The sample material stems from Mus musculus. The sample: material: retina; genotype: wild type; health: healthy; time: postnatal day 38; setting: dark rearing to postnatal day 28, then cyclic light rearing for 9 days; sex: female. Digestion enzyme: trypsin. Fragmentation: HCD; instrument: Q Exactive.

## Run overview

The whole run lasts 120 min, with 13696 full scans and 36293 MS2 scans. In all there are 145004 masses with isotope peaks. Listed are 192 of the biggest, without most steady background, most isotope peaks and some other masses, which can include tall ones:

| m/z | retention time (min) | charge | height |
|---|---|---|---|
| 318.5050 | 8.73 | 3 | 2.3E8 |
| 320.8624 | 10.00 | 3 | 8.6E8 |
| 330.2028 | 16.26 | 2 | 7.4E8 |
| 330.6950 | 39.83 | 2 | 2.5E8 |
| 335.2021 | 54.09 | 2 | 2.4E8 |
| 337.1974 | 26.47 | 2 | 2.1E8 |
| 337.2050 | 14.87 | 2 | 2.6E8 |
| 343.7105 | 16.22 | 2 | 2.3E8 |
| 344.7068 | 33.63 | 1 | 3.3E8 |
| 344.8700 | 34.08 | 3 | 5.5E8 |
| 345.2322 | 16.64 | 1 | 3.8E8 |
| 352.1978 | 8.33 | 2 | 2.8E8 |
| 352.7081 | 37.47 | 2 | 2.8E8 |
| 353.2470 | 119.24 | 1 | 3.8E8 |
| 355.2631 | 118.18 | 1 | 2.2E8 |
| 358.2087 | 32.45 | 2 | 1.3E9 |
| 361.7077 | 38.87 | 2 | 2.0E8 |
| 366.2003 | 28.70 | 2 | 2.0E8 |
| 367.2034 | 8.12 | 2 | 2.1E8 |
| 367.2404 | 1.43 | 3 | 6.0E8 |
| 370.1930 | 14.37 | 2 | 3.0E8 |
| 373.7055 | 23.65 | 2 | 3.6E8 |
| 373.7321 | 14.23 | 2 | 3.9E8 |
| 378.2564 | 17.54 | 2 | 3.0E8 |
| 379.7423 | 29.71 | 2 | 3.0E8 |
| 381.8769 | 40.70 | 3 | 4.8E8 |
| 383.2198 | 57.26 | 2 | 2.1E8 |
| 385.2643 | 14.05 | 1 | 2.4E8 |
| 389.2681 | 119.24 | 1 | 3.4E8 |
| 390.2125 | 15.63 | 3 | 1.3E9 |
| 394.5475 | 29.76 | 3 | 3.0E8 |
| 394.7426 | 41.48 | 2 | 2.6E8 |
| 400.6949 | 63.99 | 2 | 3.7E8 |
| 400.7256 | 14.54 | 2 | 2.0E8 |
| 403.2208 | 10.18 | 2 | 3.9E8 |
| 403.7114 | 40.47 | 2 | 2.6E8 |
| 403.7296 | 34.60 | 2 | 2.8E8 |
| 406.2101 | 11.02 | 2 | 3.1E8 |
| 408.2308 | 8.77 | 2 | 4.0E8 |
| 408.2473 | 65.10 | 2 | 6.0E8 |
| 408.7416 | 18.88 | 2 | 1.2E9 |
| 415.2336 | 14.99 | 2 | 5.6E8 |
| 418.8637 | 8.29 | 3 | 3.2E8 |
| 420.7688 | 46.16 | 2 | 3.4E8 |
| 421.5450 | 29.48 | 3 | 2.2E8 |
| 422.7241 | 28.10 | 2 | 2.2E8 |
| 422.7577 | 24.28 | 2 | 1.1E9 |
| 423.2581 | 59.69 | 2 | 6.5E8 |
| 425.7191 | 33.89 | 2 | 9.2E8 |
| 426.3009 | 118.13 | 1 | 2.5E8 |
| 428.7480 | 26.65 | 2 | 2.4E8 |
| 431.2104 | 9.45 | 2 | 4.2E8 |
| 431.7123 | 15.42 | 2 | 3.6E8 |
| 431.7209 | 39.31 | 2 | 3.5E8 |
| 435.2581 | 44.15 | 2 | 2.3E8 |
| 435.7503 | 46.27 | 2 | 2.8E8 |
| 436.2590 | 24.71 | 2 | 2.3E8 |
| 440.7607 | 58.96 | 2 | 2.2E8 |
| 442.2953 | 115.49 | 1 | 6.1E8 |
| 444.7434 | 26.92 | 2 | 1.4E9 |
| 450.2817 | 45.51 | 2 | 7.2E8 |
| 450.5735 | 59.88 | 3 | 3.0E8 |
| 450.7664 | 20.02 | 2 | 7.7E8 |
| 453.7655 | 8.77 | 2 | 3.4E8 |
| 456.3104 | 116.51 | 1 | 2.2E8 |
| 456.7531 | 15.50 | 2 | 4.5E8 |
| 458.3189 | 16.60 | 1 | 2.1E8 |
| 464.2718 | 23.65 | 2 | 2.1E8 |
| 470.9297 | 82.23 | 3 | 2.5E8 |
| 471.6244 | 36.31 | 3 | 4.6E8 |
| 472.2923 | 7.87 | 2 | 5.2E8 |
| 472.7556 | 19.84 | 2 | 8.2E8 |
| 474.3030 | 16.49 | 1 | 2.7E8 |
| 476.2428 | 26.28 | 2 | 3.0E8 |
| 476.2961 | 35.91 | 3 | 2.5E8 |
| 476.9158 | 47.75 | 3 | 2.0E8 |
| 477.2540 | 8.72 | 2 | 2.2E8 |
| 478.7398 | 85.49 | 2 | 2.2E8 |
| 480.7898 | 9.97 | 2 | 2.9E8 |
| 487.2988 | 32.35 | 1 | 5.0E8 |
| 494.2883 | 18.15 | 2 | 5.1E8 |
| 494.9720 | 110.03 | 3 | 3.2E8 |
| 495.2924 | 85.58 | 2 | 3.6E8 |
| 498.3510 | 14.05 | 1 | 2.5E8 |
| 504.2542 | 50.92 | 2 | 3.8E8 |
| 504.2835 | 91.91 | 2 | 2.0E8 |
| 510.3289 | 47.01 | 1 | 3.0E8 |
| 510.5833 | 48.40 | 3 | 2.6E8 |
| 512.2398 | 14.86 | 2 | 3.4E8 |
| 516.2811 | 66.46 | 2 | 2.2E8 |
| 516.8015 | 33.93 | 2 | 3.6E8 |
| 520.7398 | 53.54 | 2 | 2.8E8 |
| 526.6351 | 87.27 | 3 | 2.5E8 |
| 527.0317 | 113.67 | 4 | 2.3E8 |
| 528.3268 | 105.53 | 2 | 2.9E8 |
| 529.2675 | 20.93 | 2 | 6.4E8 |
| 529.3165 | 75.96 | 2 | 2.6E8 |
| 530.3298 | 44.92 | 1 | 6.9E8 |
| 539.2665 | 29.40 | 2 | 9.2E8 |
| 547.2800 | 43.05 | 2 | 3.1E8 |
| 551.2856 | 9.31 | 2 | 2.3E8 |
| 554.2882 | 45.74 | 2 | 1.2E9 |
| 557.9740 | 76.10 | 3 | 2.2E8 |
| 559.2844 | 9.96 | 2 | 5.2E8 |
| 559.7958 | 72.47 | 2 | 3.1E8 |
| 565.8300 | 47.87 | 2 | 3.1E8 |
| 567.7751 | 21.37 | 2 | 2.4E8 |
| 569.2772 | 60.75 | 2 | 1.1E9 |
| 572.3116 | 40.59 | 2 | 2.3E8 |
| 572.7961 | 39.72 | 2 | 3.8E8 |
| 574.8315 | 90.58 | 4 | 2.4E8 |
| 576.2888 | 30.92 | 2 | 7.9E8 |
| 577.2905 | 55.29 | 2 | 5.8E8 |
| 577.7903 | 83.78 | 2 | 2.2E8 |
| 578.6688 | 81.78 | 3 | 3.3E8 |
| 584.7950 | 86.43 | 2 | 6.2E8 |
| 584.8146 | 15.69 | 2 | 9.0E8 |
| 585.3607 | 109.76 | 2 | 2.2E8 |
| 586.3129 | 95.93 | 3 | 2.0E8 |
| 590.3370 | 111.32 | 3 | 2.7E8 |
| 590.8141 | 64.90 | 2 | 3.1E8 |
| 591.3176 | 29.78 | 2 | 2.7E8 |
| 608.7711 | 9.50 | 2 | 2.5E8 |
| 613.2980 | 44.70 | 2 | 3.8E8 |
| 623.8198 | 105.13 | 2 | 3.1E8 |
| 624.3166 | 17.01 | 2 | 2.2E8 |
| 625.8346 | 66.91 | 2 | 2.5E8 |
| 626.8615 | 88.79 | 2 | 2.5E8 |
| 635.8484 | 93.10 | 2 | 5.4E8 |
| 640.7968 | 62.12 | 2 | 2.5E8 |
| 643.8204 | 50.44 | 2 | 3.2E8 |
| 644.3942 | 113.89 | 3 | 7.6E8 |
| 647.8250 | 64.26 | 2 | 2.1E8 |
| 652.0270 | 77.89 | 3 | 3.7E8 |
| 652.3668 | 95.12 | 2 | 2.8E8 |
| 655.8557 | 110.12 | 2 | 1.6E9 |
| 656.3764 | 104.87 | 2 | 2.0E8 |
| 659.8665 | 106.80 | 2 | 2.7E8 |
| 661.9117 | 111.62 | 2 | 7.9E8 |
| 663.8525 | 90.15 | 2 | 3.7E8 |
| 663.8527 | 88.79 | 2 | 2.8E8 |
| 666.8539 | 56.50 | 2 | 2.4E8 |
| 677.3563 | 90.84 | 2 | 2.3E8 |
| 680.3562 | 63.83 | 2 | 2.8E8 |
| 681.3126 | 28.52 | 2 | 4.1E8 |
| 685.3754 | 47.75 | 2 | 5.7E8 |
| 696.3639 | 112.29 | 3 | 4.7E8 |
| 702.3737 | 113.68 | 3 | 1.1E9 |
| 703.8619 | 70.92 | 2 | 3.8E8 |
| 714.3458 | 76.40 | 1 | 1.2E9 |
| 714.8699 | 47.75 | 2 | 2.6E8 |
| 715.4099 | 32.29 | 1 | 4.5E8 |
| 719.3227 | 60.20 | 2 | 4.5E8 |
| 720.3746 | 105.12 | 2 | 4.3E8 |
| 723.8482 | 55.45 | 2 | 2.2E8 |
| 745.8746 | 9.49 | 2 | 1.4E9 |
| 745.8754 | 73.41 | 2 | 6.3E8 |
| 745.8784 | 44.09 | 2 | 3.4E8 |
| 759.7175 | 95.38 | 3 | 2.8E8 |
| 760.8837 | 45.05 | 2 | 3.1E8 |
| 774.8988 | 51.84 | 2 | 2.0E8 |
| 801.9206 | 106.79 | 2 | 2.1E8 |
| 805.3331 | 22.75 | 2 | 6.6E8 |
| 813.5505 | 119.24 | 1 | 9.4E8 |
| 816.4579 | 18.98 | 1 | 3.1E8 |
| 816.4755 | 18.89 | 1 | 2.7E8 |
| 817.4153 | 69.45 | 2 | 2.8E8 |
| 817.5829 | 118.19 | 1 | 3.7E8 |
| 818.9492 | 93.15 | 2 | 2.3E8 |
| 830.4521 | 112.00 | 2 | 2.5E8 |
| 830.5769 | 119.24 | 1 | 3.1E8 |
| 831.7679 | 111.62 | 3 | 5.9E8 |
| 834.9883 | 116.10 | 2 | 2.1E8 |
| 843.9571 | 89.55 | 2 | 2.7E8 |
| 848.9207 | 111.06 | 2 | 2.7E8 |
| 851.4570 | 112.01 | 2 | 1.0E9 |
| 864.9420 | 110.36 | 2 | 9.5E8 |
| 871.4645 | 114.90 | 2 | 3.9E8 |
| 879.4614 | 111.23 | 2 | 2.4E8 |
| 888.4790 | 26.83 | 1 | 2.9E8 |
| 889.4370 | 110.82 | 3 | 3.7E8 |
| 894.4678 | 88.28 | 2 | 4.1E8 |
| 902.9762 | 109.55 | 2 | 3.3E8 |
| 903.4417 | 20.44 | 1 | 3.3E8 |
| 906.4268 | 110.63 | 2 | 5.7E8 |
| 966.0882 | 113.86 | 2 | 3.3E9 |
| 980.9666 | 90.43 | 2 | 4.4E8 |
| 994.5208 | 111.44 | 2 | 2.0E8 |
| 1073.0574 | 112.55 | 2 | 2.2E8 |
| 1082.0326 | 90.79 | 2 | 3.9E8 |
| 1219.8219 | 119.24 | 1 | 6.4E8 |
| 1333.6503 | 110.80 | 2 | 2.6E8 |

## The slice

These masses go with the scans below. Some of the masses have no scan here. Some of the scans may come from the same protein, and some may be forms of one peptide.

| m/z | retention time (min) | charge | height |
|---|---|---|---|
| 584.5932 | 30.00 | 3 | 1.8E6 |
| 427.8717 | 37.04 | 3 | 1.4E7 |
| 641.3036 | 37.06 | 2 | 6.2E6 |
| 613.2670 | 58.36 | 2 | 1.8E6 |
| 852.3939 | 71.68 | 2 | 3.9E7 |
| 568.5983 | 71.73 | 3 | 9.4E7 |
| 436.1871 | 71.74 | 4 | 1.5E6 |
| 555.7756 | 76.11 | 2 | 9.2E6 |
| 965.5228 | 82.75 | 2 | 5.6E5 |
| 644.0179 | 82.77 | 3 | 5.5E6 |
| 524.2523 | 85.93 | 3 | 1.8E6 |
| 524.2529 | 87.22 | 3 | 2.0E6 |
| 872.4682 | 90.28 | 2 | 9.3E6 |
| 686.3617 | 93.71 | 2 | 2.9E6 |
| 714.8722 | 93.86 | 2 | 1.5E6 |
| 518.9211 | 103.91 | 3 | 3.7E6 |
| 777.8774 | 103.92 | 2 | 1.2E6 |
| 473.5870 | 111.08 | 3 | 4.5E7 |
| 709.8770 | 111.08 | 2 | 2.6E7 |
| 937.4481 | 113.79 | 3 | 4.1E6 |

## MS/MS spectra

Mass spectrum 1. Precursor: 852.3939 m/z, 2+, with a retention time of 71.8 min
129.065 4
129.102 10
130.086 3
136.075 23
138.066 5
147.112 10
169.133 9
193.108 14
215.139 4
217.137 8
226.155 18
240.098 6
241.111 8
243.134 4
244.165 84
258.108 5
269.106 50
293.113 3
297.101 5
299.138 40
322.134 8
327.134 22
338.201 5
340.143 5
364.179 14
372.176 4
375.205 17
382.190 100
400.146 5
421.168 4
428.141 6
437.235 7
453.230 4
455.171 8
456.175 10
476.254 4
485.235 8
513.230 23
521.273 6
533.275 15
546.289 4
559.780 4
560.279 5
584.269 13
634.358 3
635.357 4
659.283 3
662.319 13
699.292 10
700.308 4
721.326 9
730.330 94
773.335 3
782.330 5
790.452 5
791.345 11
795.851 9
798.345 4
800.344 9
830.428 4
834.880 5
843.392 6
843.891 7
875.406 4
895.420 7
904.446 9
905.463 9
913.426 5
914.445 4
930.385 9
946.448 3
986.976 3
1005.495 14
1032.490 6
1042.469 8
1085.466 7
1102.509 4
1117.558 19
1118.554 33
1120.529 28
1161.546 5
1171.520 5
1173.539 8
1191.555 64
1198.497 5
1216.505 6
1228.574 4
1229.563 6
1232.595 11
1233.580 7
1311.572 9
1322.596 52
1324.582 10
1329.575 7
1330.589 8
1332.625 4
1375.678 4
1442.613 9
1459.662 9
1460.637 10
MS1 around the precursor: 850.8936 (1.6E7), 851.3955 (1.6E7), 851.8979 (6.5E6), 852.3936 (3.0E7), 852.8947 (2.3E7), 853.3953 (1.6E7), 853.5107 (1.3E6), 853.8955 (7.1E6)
Proposed sequence: LMHMADTIEEGTMPK
ID confidence: 0.99
Annotation:
  129.102 y1-H2O
  130.086 y1-NH3
  147.112 y1
  215.139 internal TI
  217.137 a2
  226.155 y2-H2O
  241.111 internal MH-CO
  243.134 internal IE
  244.165 y2
  269.106 internal MH
  340.143 internal HMA
  364.179 b3-H2O
  372.176 internal IEE
  375.205 y3
  382.190 b3
  400.146 internal MHM
  455.171 internal HMAD
  476.254 y4
  485.235 a4
  513.230 b4
  533.275 y5
  584.269 b5
  662.319 y6
  699.292 b6
  721.326 y13-H2O(2+)
  730.330 y13(2+)
  782.330 b7-H2O
  795.851 y14(2+)
  800.344 b7
  843.392 precursor-H2O(2+)
  843.891 precursor-NH3(2+)
  895.420 b8-H2O
  904.446 y8
  913.426 b8
  1005.495 y9
  1042.469 b9
  1102.509 y10-H2O
  1120.529 y10
  1171.520 b10
  1173.539 y11-H2O
  1191.555 y11
  1311.572 b12-H2O
  1322.596 y12
  1329.575 b12
  1330.589 b12 M+1
  1442.613 b13-H2O
  1459.662 y13
  1460.637 b13

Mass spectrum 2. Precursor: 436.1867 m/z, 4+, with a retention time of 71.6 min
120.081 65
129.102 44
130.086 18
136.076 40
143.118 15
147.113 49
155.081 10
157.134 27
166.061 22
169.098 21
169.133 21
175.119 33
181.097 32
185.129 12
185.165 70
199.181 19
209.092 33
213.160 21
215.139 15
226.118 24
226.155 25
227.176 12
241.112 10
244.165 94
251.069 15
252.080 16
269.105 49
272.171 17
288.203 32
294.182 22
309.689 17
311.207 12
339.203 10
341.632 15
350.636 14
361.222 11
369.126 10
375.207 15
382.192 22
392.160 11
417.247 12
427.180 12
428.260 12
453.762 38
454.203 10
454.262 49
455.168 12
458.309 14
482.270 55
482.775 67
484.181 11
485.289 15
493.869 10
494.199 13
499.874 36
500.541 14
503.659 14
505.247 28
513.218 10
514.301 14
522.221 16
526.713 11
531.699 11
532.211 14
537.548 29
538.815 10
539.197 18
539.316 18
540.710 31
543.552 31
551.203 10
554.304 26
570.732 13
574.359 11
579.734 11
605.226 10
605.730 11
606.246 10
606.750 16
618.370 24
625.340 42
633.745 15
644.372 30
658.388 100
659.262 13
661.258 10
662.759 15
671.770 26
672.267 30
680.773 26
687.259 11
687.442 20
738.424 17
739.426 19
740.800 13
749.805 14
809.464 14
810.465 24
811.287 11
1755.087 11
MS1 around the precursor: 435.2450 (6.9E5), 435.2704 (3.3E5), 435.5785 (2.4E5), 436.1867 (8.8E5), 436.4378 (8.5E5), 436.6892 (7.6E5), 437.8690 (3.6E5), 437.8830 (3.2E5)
Relative to scan 1, the neutral mass is about 37.94 Da heavier. The peaks in common include scan 1's b3, y1, y2 and y3.
Proposed sequence: LMHMADTIEEGTMPK, carrying a calcium ion in place of two protons (+37.947 Da) at an undetermined site
ID confidence: 0.90
Annotation:
  129.102 y1-H2O
  130.086 y1-NH3
  147.113 y1
  226.155 y2-H2O
  244.165 y2
  341.632 y6-H2O(2+)
  350.636 y6(2+)
  375.207 y3
  382.192 b3
  455.168 internal HMAD
  499.874 y13(3+)
  513.218 y9-H2O(2+)
  522.221 y9(2+)
  543.552 y14(3+)
  570.732 y10-H2O(2+)
  579.734 y10(2+)
  605.226 b10(2+)
  605.730 b10(2+) M+1
  606.246 y11-H2O(2+)
  606.750 y11-NH3(2+)
  633.745 b11(2+)
  671.770 y12-H2O(2+)
  672.267 y12-NH3(2+)
  680.773 y12(2+)
  740.800 y13-NH3(2+)
  811.287 y7-H2O

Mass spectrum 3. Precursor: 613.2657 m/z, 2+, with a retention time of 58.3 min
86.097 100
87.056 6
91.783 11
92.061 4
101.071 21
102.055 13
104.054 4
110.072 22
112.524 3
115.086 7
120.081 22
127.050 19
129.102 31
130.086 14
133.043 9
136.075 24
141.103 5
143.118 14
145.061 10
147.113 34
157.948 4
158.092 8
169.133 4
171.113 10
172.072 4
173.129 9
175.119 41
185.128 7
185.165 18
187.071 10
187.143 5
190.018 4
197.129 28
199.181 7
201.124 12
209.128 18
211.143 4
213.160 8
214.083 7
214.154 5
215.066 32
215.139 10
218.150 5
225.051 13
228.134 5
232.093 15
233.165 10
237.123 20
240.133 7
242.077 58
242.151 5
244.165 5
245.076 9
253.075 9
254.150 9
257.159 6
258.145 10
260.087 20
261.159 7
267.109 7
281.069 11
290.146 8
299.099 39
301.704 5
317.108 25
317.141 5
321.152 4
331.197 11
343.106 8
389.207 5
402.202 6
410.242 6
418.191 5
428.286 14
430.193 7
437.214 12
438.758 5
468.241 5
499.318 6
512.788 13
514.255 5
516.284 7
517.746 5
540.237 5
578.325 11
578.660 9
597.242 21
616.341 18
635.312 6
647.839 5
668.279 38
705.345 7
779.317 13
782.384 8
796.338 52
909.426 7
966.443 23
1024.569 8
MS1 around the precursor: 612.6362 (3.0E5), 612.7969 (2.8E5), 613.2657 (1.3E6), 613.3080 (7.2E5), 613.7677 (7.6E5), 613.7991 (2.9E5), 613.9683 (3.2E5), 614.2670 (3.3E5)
Proposed sequence: (cam)-DSGIQAC(cam)FDR
ID confidence: 0.65
Also possible: D(cam)SGIQAC(cam)FDR 0.05
Annotation (first sequence):
  86.097 imm. L/I
  101.071 imm. Q
  120.081 imm. F
  133.043 imm. C(cam)
  143.118 internal GI-CO
  145.061 a1
  158.092 y1-NH3
  171.113 internal GI
  175.119 y1
  214.154 internal IQ-CO
  232.093 a2
  240.133 internal SGI-H2O
  242.077 b2-H2O
  242.151 internal IQ
  258.145 internal SGI
  260.087 b2
  290.146 y2
  299.099 b3-H2O
  317.108 b3
  430.193 b4
  437.214 y3
  540.237 b5-H2O
  597.242 y4
  668.279 y5
  779.317 y6-NH3
  796.338 y6
  909.426 y7
  966.443 y8

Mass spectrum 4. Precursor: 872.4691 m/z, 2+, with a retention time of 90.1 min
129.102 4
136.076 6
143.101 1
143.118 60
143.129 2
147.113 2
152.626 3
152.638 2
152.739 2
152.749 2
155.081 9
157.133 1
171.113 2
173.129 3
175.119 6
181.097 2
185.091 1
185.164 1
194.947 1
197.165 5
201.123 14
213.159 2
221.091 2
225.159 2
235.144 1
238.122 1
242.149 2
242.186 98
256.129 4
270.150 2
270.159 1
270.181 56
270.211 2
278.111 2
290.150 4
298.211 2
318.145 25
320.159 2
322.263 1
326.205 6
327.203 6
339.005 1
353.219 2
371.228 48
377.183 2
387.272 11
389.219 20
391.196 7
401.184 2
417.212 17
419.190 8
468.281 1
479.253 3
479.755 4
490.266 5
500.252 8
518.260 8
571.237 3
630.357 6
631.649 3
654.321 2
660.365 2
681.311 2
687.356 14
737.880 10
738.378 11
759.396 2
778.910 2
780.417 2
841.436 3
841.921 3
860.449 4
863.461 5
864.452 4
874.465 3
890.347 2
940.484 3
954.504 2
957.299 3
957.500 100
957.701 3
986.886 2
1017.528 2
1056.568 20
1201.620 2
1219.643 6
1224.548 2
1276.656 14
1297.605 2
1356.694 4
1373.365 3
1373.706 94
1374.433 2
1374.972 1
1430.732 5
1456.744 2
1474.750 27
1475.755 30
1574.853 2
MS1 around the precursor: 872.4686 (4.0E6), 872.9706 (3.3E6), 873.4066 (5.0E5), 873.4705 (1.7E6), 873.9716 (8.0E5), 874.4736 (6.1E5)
Proposed sequence: (cam)-LVTPGYVPTEQDVLR
ID confidence: 0.90
Annotation:
  136.076 imm. Y
  143.118 a1
  155.081 internal PG
  171.113 b1
  173.129 internal VT-CO
  175.119 y1
  185.164 internal VL-CO
  201.123 internal VT
  213.159 internal VL
  221.091 internal GY
  242.186 a2
  256.129 internal TPG
  270.181 b2
  318.145 internal PGY
  320.159 internal GYV
  353.219 b3-H2O
  371.228 b3
  387.272 y3
  417.212 internal PGYV
  419.190 internal TPGY
  468.281 b4
  479.253 y8(2+)
  571.237 internal PTEQD
  630.357 y5
  687.356 y12(2+)
  737.880 y13(2+)
  738.378 y13(2+) M+1
  759.396 y6
  860.449 y7
  863.461 precursor-H2O(2+)
  957.500 y8
  1056.568 y9
  1201.620 y10-H2O
  1276.656 y11
  1373.706 y12
  1456.744 b13
  1474.750 y13
  1475.755 y13 M+1

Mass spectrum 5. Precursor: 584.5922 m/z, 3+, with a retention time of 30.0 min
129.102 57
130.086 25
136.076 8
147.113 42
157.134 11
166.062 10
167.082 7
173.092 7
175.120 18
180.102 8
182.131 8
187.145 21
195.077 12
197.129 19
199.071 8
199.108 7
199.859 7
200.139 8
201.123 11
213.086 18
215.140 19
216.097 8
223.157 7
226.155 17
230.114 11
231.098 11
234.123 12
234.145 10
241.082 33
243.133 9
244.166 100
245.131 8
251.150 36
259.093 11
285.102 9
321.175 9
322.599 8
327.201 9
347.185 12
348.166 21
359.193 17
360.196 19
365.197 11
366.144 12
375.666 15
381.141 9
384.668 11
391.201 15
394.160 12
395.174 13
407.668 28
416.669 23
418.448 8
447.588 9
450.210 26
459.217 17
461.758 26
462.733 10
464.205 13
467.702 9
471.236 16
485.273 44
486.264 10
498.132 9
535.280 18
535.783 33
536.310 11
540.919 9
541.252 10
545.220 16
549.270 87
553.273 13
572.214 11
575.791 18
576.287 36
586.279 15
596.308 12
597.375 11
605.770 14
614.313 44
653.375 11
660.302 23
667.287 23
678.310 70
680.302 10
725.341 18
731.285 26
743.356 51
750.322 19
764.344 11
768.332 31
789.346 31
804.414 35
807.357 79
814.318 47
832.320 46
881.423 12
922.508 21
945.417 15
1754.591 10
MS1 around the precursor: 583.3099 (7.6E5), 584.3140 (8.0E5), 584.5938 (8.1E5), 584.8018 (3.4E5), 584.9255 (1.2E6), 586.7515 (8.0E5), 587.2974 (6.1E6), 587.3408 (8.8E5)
Proposed sequence: LMHM(diox)ADTIEEGTM(ox)PK
ID confidence: 0.80
Also possible: LM(diox)HMADTIEEGTM(ox)PK 0.05
Annotation (first sequence):
  129.102 y1-H2O
  130.086 y1-NH3
  147.113 y1
  226.155 y2-H2O
  244.166 y2
  245.131 b2
  327.201 y3-CH4SO
  366.144 b6(2+)
  391.201 y3
  395.174 y7-H2O(2+)
  407.668 b7-H2O(2+)
  416.669 b7(2+)
  464.205 b8-H2O(2+)
  485.273 y5-CH4SO
  545.220 b4
  549.270 y5
  614.313 y6-CH4SO
  660.302 y6-H2O
  678.310 y6
  731.285 b6
  743.356 y7-CH4SO
  789.346 y7-H2O
  807.357 y7
  814.318 b7-H2O
  945.417 b8

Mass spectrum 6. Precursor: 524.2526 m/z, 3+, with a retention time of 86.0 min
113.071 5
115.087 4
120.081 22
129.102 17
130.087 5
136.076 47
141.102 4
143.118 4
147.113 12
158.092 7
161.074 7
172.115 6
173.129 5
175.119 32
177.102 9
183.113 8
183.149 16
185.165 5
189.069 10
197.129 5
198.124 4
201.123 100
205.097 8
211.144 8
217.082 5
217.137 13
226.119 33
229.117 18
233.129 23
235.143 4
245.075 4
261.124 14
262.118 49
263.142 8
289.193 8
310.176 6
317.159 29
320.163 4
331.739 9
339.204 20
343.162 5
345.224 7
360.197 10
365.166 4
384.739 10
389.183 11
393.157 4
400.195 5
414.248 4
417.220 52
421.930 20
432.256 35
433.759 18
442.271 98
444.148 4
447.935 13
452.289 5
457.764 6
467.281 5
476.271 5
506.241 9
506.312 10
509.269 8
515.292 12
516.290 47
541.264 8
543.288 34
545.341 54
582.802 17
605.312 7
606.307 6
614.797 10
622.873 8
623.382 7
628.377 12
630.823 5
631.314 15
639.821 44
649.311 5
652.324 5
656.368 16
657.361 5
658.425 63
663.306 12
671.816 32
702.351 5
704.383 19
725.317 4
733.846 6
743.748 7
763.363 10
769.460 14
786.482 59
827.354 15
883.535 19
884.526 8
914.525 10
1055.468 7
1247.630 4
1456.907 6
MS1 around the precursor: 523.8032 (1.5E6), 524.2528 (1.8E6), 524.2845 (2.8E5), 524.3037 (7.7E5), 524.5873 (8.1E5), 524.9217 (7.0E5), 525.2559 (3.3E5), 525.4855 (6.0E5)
Proposed sequence: DLNFRM(ox)FDVGGQR
ID confidence: 0.99
Annotation:
  120.081 imm. F
  158.092 y1-NH3
  175.119 y1
  201.123 a2
  229.117 b2
  343.162 b3
  360.197 y3
  400.195 y4-NH3
  417.220 y4
  516.290 y5
  541.264 y9(2+)
  582.802 y10-CH4SO(2+)
  614.797 y10(2+)
  631.314 y6
  639.821 y11-CH4SO(2+)
  663.306 y11-NH3(2+)
  671.816 y11(2+)
  1055.468 b8
Apparently also in the isolation window: YPQLLSGIR [z=2] - b2 261.124, y3 345.224, b3 389.183, y4 432.256, y5 545.341, y6 658.425, y7 786.482, y8 883.535

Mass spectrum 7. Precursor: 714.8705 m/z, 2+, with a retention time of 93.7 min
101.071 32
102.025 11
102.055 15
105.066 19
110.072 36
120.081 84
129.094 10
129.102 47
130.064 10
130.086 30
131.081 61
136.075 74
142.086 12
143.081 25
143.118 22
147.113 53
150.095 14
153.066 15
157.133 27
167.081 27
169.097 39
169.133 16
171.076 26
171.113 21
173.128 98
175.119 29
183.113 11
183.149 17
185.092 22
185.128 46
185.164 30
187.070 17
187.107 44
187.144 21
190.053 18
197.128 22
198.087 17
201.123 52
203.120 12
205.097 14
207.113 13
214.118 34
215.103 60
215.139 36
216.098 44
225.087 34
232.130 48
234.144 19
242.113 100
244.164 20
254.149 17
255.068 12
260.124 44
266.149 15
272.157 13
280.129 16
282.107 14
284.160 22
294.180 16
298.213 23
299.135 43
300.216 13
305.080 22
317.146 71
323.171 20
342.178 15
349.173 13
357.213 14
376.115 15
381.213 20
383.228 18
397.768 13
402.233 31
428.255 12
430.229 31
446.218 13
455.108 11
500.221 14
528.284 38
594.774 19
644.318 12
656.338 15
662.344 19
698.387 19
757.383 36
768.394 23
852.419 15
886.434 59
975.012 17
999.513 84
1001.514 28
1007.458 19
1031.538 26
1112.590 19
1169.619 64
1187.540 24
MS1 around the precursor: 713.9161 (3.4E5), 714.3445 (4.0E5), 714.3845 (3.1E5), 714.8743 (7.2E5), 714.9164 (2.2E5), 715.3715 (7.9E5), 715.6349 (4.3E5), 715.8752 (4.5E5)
Proposed sequence: (cam)-TTGIIETQFSFK
ID confidence: 0.70
Annotation:
  101.071 imm. Q
  102.055 imm. E
  120.081 imm. F
  129.102 y1-H2O
  130.086 y1-NH3
  131.081 a1
  147.113 y1
  232.130 a2
  242.113 b2-H2O
  260.124 b2
  294.180 y2
  299.135 b3-H2O
  317.146 b3
  381.213 y3
  402.233 a4
  430.229 b4
  528.284 y4
  656.338 y5
  757.383 y6
  886.434 y7
  999.513 y8
  1112.590 y9
  1169.619 y10

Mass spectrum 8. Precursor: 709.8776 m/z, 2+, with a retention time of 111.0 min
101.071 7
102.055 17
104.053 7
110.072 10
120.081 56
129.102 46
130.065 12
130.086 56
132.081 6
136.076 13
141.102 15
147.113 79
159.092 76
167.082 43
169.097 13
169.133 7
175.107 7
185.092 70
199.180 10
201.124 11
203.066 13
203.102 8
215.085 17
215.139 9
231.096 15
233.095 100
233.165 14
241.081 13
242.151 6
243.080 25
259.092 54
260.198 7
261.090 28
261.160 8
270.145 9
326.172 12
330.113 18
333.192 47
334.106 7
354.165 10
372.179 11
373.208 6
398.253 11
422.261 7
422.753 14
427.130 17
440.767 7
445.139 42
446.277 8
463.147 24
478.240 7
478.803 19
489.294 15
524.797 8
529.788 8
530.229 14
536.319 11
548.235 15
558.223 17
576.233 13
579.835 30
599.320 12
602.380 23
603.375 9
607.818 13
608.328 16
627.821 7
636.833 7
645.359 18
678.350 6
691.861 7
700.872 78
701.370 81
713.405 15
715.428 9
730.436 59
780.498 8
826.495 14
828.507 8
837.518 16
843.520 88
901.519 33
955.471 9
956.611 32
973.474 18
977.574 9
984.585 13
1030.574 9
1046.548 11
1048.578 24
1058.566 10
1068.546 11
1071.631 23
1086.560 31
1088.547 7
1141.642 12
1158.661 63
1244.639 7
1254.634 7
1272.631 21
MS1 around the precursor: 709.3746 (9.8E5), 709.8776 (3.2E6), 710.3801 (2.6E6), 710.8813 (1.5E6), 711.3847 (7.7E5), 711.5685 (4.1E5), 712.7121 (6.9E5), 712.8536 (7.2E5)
Proposed sequence: EMSDIIQRLWK
ID confidence: 0.99
Annotation:
  101.071 imm. Q
  102.055 a1
  104.053 imm. M
  129.102 y1-H2O
  130.086 y1-NH3
  147.113 y1
  159.092 imm. W
  203.066 internal SD
  233.095 a2
  242.151 internal IQ
  243.080 b2-H2O
  261.090 b2
  330.113 b3-H2O
  333.192 y2
  334.106 internal MSD
  398.253 internal IQR
  422.261 y6(2+)
  445.139 b4-H2O
  446.277 y3
  463.147 b4
  478.240 b8-H2O(2+)
  478.803 y7(2+)
  536.319 y8(2+)
  548.235 a5
  558.223 b5-H2O
  576.233 b5
  579.835 y9(2+)
  602.380 y4
  627.821 b10-H2O(2+)
  645.359 y10(2+)
  700.872 precursor-H2O(2+)
  701.370 precursor-H2O(2+) M+1
  713.405 y5-NH3
  730.436 y5
  826.495 y6-NH3
  843.520 y6
  955.471 b8-H2O
  956.611 y7
  973.474 b8
  1058.566 a9
  1068.546 b9-H2O
  1071.631 y8
  1086.560 b9
  1141.642 y9-NH3
  1158.661 y9
  1244.639 a10
  1254.634 b10-H2O
  1272.631 b10

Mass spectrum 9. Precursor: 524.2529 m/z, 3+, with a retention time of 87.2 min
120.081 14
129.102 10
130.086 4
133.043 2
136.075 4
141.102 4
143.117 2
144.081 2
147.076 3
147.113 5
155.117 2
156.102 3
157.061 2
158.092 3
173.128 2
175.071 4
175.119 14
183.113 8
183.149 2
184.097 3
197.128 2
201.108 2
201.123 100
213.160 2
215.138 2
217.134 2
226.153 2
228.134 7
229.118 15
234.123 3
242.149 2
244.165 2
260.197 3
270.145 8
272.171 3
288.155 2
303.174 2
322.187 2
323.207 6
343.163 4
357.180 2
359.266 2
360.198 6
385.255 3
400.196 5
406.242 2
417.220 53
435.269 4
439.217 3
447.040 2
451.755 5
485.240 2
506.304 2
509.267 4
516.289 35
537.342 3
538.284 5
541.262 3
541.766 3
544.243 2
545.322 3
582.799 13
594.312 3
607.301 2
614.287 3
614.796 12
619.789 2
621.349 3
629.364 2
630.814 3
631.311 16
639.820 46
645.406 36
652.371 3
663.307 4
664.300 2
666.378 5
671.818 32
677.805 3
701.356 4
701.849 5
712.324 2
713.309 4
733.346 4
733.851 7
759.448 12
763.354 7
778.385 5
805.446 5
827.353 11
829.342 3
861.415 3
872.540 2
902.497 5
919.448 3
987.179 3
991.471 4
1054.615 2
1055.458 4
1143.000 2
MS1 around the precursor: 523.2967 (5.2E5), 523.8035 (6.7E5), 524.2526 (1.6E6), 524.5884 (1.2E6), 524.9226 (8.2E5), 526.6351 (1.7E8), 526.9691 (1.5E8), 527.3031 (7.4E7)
The same precursor as scan 6. Recurring here: that scan's y1, y3, y4, y5, y6, y9(2+), y10(2+) and y11(2+).
Proposed sequence: DLNFRM(ox)FDVGGQR
ID confidence: 0.99
Annotation:
  120.081 imm. F
  158.092 y1-NH3
  175.119 y1
  201.123 a2
  228.134 internal LN
  229.118 b2
  303.174 y2
  343.163 b3
  360.198 y3
  400.196 y4-NH3
  417.220 y4
  509.267 y9-CH4SO(2+)
  516.289 y5
  541.262 y9(2+)
  541.766 y9(2+) M+1
  582.799 y10-CH4SO(2+)
  614.287 y6-NH3
  614.796 y10(2+)
  631.311 y6
  639.820 y11-CH4SO(2+)
  663.307 y11-NH3(2+)
  671.818 y11(2+)
  778.385 y7
  861.415 y8-CH4SO
  1055.458 b8
Apparently also in the isolation window: SSLNPILFR [z=2] - b2 175.071, b3 288.155, y2 322.187, y3 435.269, y5 645.406, y6 759.448

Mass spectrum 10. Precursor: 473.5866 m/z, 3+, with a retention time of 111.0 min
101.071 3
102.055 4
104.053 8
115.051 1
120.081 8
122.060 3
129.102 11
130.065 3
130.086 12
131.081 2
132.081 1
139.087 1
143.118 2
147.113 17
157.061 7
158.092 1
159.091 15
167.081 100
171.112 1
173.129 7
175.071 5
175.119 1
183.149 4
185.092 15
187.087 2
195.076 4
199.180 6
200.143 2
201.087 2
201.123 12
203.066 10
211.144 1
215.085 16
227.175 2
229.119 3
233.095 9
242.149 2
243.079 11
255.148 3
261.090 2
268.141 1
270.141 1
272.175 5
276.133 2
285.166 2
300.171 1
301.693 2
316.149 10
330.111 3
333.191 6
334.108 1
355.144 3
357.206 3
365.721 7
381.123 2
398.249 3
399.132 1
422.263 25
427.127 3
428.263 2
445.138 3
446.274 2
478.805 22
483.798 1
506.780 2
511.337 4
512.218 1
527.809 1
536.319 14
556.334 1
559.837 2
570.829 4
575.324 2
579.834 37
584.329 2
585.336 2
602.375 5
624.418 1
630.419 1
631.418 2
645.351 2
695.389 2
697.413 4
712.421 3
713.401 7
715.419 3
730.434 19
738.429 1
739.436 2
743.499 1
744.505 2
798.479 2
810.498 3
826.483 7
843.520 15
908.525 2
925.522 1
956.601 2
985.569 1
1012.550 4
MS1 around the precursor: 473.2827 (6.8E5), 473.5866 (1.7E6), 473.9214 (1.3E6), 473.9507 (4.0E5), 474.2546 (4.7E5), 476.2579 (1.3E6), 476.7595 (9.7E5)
The same neutral mass as scan 8, at another charge and at about the same time. Recurring here: scan 8's y5, y6, y6(2+), y7, y7(2+), y8(2+), y9(2+) and y10(2+).
Proposed sequence: EMSDIIQRLWK
ID confidence: 0.99
Annotation:
  101.071 imm. Q
  102.055 a1
  104.053 imm. M
  129.102 y1-H2O
  130.086 y1-NH3
  147.113 y1
  159.091 imm. W
  175.071 internal SD-CO
  199.180 internal II-CO
  201.123 internal DI-CO
  203.066 internal SD
  227.175 internal II
  229.119 internal DI
  233.095 a2
  242.149 internal IQ
  243.079 b2-H2O
  261.090 b2
  272.175 internal LW-CO
  285.166 internal QR
  300.171 internal LW
  301.693 y4(2+)
  316.149 internal SDI
  330.111 b3-H2O
  333.191 y2
  334.108 internal MSD
  357.206 y5-NH3(2+)
  365.721 y5(2+)
  398.249 internal IQR
  422.263 y6(2+)
  428.263 y3-H2O
  445.138 b4-H2O
  446.274 y3
  478.805 y7(2+)
  511.337 internal IIQR
  527.809 y8-NH3(2+)
  536.319 y8(2+)
  570.829 y9-H2O(2+)
  579.834 y9(2+)
  584.329 internal QRLW
  602.375 y4
  645.351 y10(2+)
  713.401 y5-NH3
  730.434 y5
  843.520 y6
  956.601 y7

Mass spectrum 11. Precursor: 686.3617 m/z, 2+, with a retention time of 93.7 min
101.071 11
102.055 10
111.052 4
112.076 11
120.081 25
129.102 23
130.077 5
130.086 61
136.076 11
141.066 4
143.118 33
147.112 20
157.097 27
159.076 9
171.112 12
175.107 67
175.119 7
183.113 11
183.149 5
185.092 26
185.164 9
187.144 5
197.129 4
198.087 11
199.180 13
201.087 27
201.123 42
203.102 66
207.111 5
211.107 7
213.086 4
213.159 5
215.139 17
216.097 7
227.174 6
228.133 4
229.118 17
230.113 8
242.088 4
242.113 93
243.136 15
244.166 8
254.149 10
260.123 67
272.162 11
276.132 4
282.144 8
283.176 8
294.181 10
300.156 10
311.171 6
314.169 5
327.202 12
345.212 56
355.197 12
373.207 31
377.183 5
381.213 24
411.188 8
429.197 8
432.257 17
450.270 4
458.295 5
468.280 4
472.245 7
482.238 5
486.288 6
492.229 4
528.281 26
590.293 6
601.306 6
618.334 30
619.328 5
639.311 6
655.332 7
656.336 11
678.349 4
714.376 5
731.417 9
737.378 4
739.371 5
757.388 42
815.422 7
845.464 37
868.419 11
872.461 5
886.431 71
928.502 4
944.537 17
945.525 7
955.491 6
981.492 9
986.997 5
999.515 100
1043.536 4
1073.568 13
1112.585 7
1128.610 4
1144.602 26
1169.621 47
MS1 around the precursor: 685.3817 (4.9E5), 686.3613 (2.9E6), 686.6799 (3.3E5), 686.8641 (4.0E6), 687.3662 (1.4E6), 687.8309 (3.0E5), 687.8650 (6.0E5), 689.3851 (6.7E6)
Proposed sequence: TTGIIETQFSFK
ID confidence: 0.99
Annotation:
  101.071 imm. Q
  102.055 imm. E
  120.081 imm. F
  129.102 y1-H2O
  130.086 y1-NH3
  141.066 internal TG-H2O
  143.118 internal GI-CO
  147.112 y1
  159.076 internal TG
  171.112 internal GI
  175.107 a2
  185.092 b2-H2O
  199.180 internal II-CO
  203.102 b2
  227.174 internal II
  230.113 internal TQ
  242.113 b3-H2O
  254.149 internal TGI-H2O
  260.123 b3
  272.162 internal TGI
  276.132 internal QF
  294.181 y2
  345.212 a4
  355.197 b4-H2O
  373.207 b4
  377.183 internal TQF
  381.213 y3
  458.295 a5
  468.280 b5-H2O
  486.288 b5
  528.281 y4
  639.311 y5-NH3
  656.336 y5
  739.371 y6-H2O
  757.388 y6
  868.419 y7-H2O
  886.431 y7
  981.492 y8-H2O
  999.515 y8
  1112.585 y9
  1169.621 y10

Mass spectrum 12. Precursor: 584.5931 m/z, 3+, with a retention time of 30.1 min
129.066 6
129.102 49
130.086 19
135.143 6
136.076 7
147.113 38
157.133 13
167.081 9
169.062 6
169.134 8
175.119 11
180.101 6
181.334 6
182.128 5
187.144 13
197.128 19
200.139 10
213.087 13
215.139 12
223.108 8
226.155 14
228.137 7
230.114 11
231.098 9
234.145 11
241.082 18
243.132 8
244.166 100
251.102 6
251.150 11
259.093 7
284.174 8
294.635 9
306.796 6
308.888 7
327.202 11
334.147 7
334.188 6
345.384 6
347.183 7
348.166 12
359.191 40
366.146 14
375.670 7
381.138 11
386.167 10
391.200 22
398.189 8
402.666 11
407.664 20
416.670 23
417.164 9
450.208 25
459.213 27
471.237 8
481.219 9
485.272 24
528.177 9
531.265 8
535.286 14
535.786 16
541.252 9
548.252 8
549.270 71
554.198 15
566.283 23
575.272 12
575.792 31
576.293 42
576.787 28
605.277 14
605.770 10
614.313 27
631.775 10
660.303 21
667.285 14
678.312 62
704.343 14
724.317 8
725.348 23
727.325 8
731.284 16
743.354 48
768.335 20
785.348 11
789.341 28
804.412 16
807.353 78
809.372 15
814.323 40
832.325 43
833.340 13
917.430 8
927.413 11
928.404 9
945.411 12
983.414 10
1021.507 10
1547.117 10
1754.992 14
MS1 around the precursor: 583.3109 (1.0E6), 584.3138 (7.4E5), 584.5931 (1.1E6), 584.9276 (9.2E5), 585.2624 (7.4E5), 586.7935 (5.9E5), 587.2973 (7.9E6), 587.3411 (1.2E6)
Proposed sequence: LMHM(diox)ADTIEEGTM(ox)PK
ID confidence: 0.60
Also possible: LM(diox)HMADTIEEGTM(ox)PK 0.25
Annotation (first sequence):
  129.102 y1-H2O
  130.086 y1-NH3
  147.113 y1
  226.155 y2-H2O
  244.166 y2
  327.202 y3-CH4SO
  366.146 b6(2+)
  391.200 y3
  407.664 b7-H2O(2+)
  416.670 b7(2+)
  417.164 internal EEGT
  485.272 y5-CH4SO
  531.265 y5-H2O
  549.270 y5
  614.313 y6-CH4SO
  660.303 y6-H2O
  678.312 y6
  731.284 b6
  743.354 y7-CH4SO
  789.341 y7-H2O
  807.353 y7
  814.323 b7-H2O
  832.325 b7
  927.413 b8-H2O
  945.411 b8

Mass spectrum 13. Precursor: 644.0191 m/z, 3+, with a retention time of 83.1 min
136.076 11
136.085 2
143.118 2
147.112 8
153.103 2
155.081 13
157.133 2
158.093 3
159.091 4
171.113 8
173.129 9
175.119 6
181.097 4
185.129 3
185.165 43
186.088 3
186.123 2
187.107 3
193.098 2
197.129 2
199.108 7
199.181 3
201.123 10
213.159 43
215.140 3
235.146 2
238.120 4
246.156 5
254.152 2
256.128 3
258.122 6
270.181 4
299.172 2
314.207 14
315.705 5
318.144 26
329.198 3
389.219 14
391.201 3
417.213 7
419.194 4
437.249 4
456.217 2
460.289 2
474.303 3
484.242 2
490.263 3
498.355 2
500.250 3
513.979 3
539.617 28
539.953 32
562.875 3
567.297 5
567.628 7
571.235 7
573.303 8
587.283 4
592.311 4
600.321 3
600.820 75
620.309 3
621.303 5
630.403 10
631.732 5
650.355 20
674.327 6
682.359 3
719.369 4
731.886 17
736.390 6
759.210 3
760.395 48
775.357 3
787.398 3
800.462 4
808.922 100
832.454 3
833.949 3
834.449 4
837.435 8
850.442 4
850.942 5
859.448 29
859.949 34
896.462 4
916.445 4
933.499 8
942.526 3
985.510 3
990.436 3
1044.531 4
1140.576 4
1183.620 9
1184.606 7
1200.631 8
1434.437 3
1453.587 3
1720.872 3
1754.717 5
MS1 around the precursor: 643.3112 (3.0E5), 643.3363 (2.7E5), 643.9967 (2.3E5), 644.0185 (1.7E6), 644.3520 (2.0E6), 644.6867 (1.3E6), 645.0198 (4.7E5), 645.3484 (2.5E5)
Proposed sequence: LVTPGYVPTEQDVLRSR
ID confidence: 0.99
Annotation:
  136.076 imm. Y
  155.081 internal PG
  158.093 y1-NH3
  171.113 internal TP-CO
  173.129 internal VT-CO
  175.119 y1
  181.097 internal TP-H2O
  185.165 a2
  197.129 internal VP
  199.108 internal TP
  201.123 internal VT
  213.159 b2
  238.120 internal TPG-H2O
  256.128 internal TPG
  314.207 b3
  315.705 y5(2+)
  318.144 internal PGY
  417.213 internal PGYV
  419.194 internal TPGY
  437.249 y7(2+)
  539.617 y14(3+)
  539.953 y14(3+) M+1
  571.235 internal PTEQD
  573.303 y15(3+)
  592.311 y10-NH3(2+)
  600.820 y10(2+)
  630.403 y5
  650.355 y11(2+)
  731.886 y12(2+)
  760.395 y13(2+)
  808.922 y14(2+)
  850.442 y15-H2O(2+)
  850.942 y15-H2O(2+) M+1
  859.448 y15(2+)
  859.949 y15(2+) M+1
  985.510 y8-NH3
  1200.631 y10

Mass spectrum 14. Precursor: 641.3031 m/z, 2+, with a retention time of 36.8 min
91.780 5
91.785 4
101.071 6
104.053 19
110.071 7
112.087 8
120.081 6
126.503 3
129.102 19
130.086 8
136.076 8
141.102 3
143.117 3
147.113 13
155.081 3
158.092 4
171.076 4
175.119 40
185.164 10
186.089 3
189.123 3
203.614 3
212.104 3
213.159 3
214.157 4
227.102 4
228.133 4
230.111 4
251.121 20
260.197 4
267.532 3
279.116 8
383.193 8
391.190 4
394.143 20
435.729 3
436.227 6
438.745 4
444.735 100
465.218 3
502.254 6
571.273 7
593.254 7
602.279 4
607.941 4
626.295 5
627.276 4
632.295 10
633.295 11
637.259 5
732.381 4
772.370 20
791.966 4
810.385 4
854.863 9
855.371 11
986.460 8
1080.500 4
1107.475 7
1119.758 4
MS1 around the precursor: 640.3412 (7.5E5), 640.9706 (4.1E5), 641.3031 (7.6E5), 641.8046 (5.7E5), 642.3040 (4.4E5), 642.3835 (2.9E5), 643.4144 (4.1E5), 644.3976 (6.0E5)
Proposed sequence: MFDVGGQRSER
ID confidence: 0.95
Annotation:
  101.071 imm. Q
  104.053 imm. M
  112.087 imm. R-NH3
  120.081 imm. F
  158.092 y1-NH3
  175.119 y1
  186.089 internal GQ
  251.121 a2
  279.116 b2
  391.190 y3
  394.143 b3
  435.729 y8-H2O(2+)
  436.227 y8-NH3(2+)
  444.735 y8(2+)
  502.254 y9(2+)
  632.295 precursor-H2O(2+)
  732.381 y6
  772.370 y7-NH3
  986.460 y9-NH3
  1107.475 b10

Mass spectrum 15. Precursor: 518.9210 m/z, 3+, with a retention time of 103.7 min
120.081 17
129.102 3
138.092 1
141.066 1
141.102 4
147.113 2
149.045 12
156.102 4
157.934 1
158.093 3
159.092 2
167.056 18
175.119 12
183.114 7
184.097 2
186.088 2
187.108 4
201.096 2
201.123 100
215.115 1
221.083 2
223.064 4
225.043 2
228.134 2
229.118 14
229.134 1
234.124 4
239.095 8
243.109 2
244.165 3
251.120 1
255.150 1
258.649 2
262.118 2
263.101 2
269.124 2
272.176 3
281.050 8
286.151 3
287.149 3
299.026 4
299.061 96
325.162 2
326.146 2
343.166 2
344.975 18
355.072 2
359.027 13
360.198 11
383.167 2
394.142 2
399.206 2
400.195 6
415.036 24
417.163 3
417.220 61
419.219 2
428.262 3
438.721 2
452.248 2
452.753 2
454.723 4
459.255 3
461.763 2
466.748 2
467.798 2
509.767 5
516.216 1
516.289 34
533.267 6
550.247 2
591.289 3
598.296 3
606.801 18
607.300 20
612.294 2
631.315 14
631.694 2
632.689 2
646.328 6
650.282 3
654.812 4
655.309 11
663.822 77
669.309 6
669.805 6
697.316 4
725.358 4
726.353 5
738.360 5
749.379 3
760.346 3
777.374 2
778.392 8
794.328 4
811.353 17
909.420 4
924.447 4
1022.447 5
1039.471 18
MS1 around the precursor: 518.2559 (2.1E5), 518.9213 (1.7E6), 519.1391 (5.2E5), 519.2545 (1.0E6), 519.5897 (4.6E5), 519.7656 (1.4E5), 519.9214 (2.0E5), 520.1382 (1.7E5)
Compared with scan 6, this peptide measures about 15.99 Da lighter. The peaks in common include scan 6's b2, b3, y1, y3, y4, y5 and y6. Moved by the same mass, divided by the ion's charge: that scan's b8 to 1039.471, y9(2+) to 533.267, y10(2+) to 606.801, y11(2+) to 663.822.
Proposed sequence: DLNFRMFDVGGQR
ID confidence: 0.99
Annotation:
  120.081 imm. F
  158.093 y1-NH3
  175.119 y1
  186.088 internal GQ
  201.123 a2
  228.134 internal LN
  229.118 b2
  234.124 internal NF-CO
  243.109 internal GGQ
  258.649 y5(2+)
  262.118 internal NF
  263.101 internal FD
  286.151 y2-NH3
  343.166 b3
  360.198 y3
  394.142 internal MFD
  400.195 y4-NH3
  417.220 y4
  516.289 y5
  533.267 y9(2+)
  550.247 internal RMFD
  598.296 y10-NH3(2+)
  606.801 y10(2+)
  607.300 y10(2+) M+1
  631.315 y6
  646.328 b5
  654.812 y11-H2O(2+)
  655.309 y11-NH3(2+)
  663.822 y11(2+)
  749.379 a6
  760.346 b6-NH3
  777.374 b6
  778.392 y7
  909.420 y8
  924.447 b7
  1022.447 b8-NH3
  1039.471 b8

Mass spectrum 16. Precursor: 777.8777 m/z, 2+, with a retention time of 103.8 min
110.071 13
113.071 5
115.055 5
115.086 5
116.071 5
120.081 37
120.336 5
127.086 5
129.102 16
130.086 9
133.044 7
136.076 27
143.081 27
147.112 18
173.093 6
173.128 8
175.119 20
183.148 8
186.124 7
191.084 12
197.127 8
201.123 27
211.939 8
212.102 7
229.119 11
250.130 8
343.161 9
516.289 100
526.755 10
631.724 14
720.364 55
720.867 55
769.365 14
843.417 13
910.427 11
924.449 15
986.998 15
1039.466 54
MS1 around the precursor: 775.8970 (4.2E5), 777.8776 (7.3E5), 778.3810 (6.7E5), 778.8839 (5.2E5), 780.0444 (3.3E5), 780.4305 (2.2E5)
The same neutral mass as scan 15, in a different charge state and at about the same time. Recurring here: that scan's b2, b3, b8, y1 and y5.
Proposed sequence: DLNFRMFDVGGQR
ID confidence: 0.99
Annotation:
  120.081 imm. F
  175.119 y1
  201.123 a2
  229.119 b2
  343.161 b3
  516.289 y5
  720.364 y12(2+)
  720.867 y12(2+) M+1
  769.365 precursor-NH3(2+)
  1039.466 b8

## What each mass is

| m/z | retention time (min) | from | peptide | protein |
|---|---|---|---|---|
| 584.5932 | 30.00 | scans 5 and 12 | LMHM(diox)ADTIEEGTM(ox)PK (site uncertain) | Gnat1 |
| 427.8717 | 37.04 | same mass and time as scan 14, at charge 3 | MFDVGGQRSER | Gnat1 (or a close relative) |
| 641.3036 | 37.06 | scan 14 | MFDVGGQRSER | Gnat1 (or a close relative) |
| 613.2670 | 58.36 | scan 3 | (cam)-DSGIQAC(cam)FDR (uncertain) | Gnat1, if the peptide is right |
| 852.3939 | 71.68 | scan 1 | LMHMADTIEEGTMPK | Gnat1 |
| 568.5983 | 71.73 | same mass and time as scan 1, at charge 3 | LMHMADTIEEGTMPK | Gnat1 |
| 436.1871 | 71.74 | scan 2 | LMHMADTIEEGTMPK with a calcium ion in place of two protons (+37.947 Da); the site is not settled | Gnat1 |
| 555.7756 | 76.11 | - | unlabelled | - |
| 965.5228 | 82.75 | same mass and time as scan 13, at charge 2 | LVTPGYVPTEQDVLRSR | Gnat1 |
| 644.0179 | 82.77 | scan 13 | LVTPGYVPTEQDVLRSR | Gnat1 |
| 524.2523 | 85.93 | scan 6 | DLNFRM(ox)FDVGGQR | Gnat1 (or a close relative) |
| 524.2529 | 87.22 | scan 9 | DLNFRM(ox)FDVGGQR | Gnat1 (or a close relative) |
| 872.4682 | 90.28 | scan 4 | (cam)-LVTPGYVPTEQDVLR | Gnat1 |
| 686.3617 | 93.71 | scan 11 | TTGIIETQFSFK | Gnat1 (or a close relative) |
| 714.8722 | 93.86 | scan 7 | (cam)-TTGIIETQFSFK (uncertain) | Gnat1 (or a close relative), if the peptide is right |
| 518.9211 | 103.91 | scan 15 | DLNFRMFDVGGQR | Gnat1 (or a close relative) |
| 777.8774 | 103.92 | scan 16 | DLNFRMFDVGGQR | Gnat1 (or a close relative) |
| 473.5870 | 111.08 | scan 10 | EMSDIIQRLWK | Gnat1 |
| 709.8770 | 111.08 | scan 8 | EMSDIIQRLWK | Gnat1 |
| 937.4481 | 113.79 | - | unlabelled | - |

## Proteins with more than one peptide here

- Scans 1, 2, 4, 5, 6, 8, 9, 10, 11, 12, 13, 14, 15 and 16: 7 peptides of Guanine nucleotide-binding protein G(t) subunit alpha-1 (Gnat1, P20612). These scans cover residues 103-128, 158-174 and 177-204 of its 350 residues. 3 of the peptides could also come from a close relative. Scans 3 and 7 may belong here too.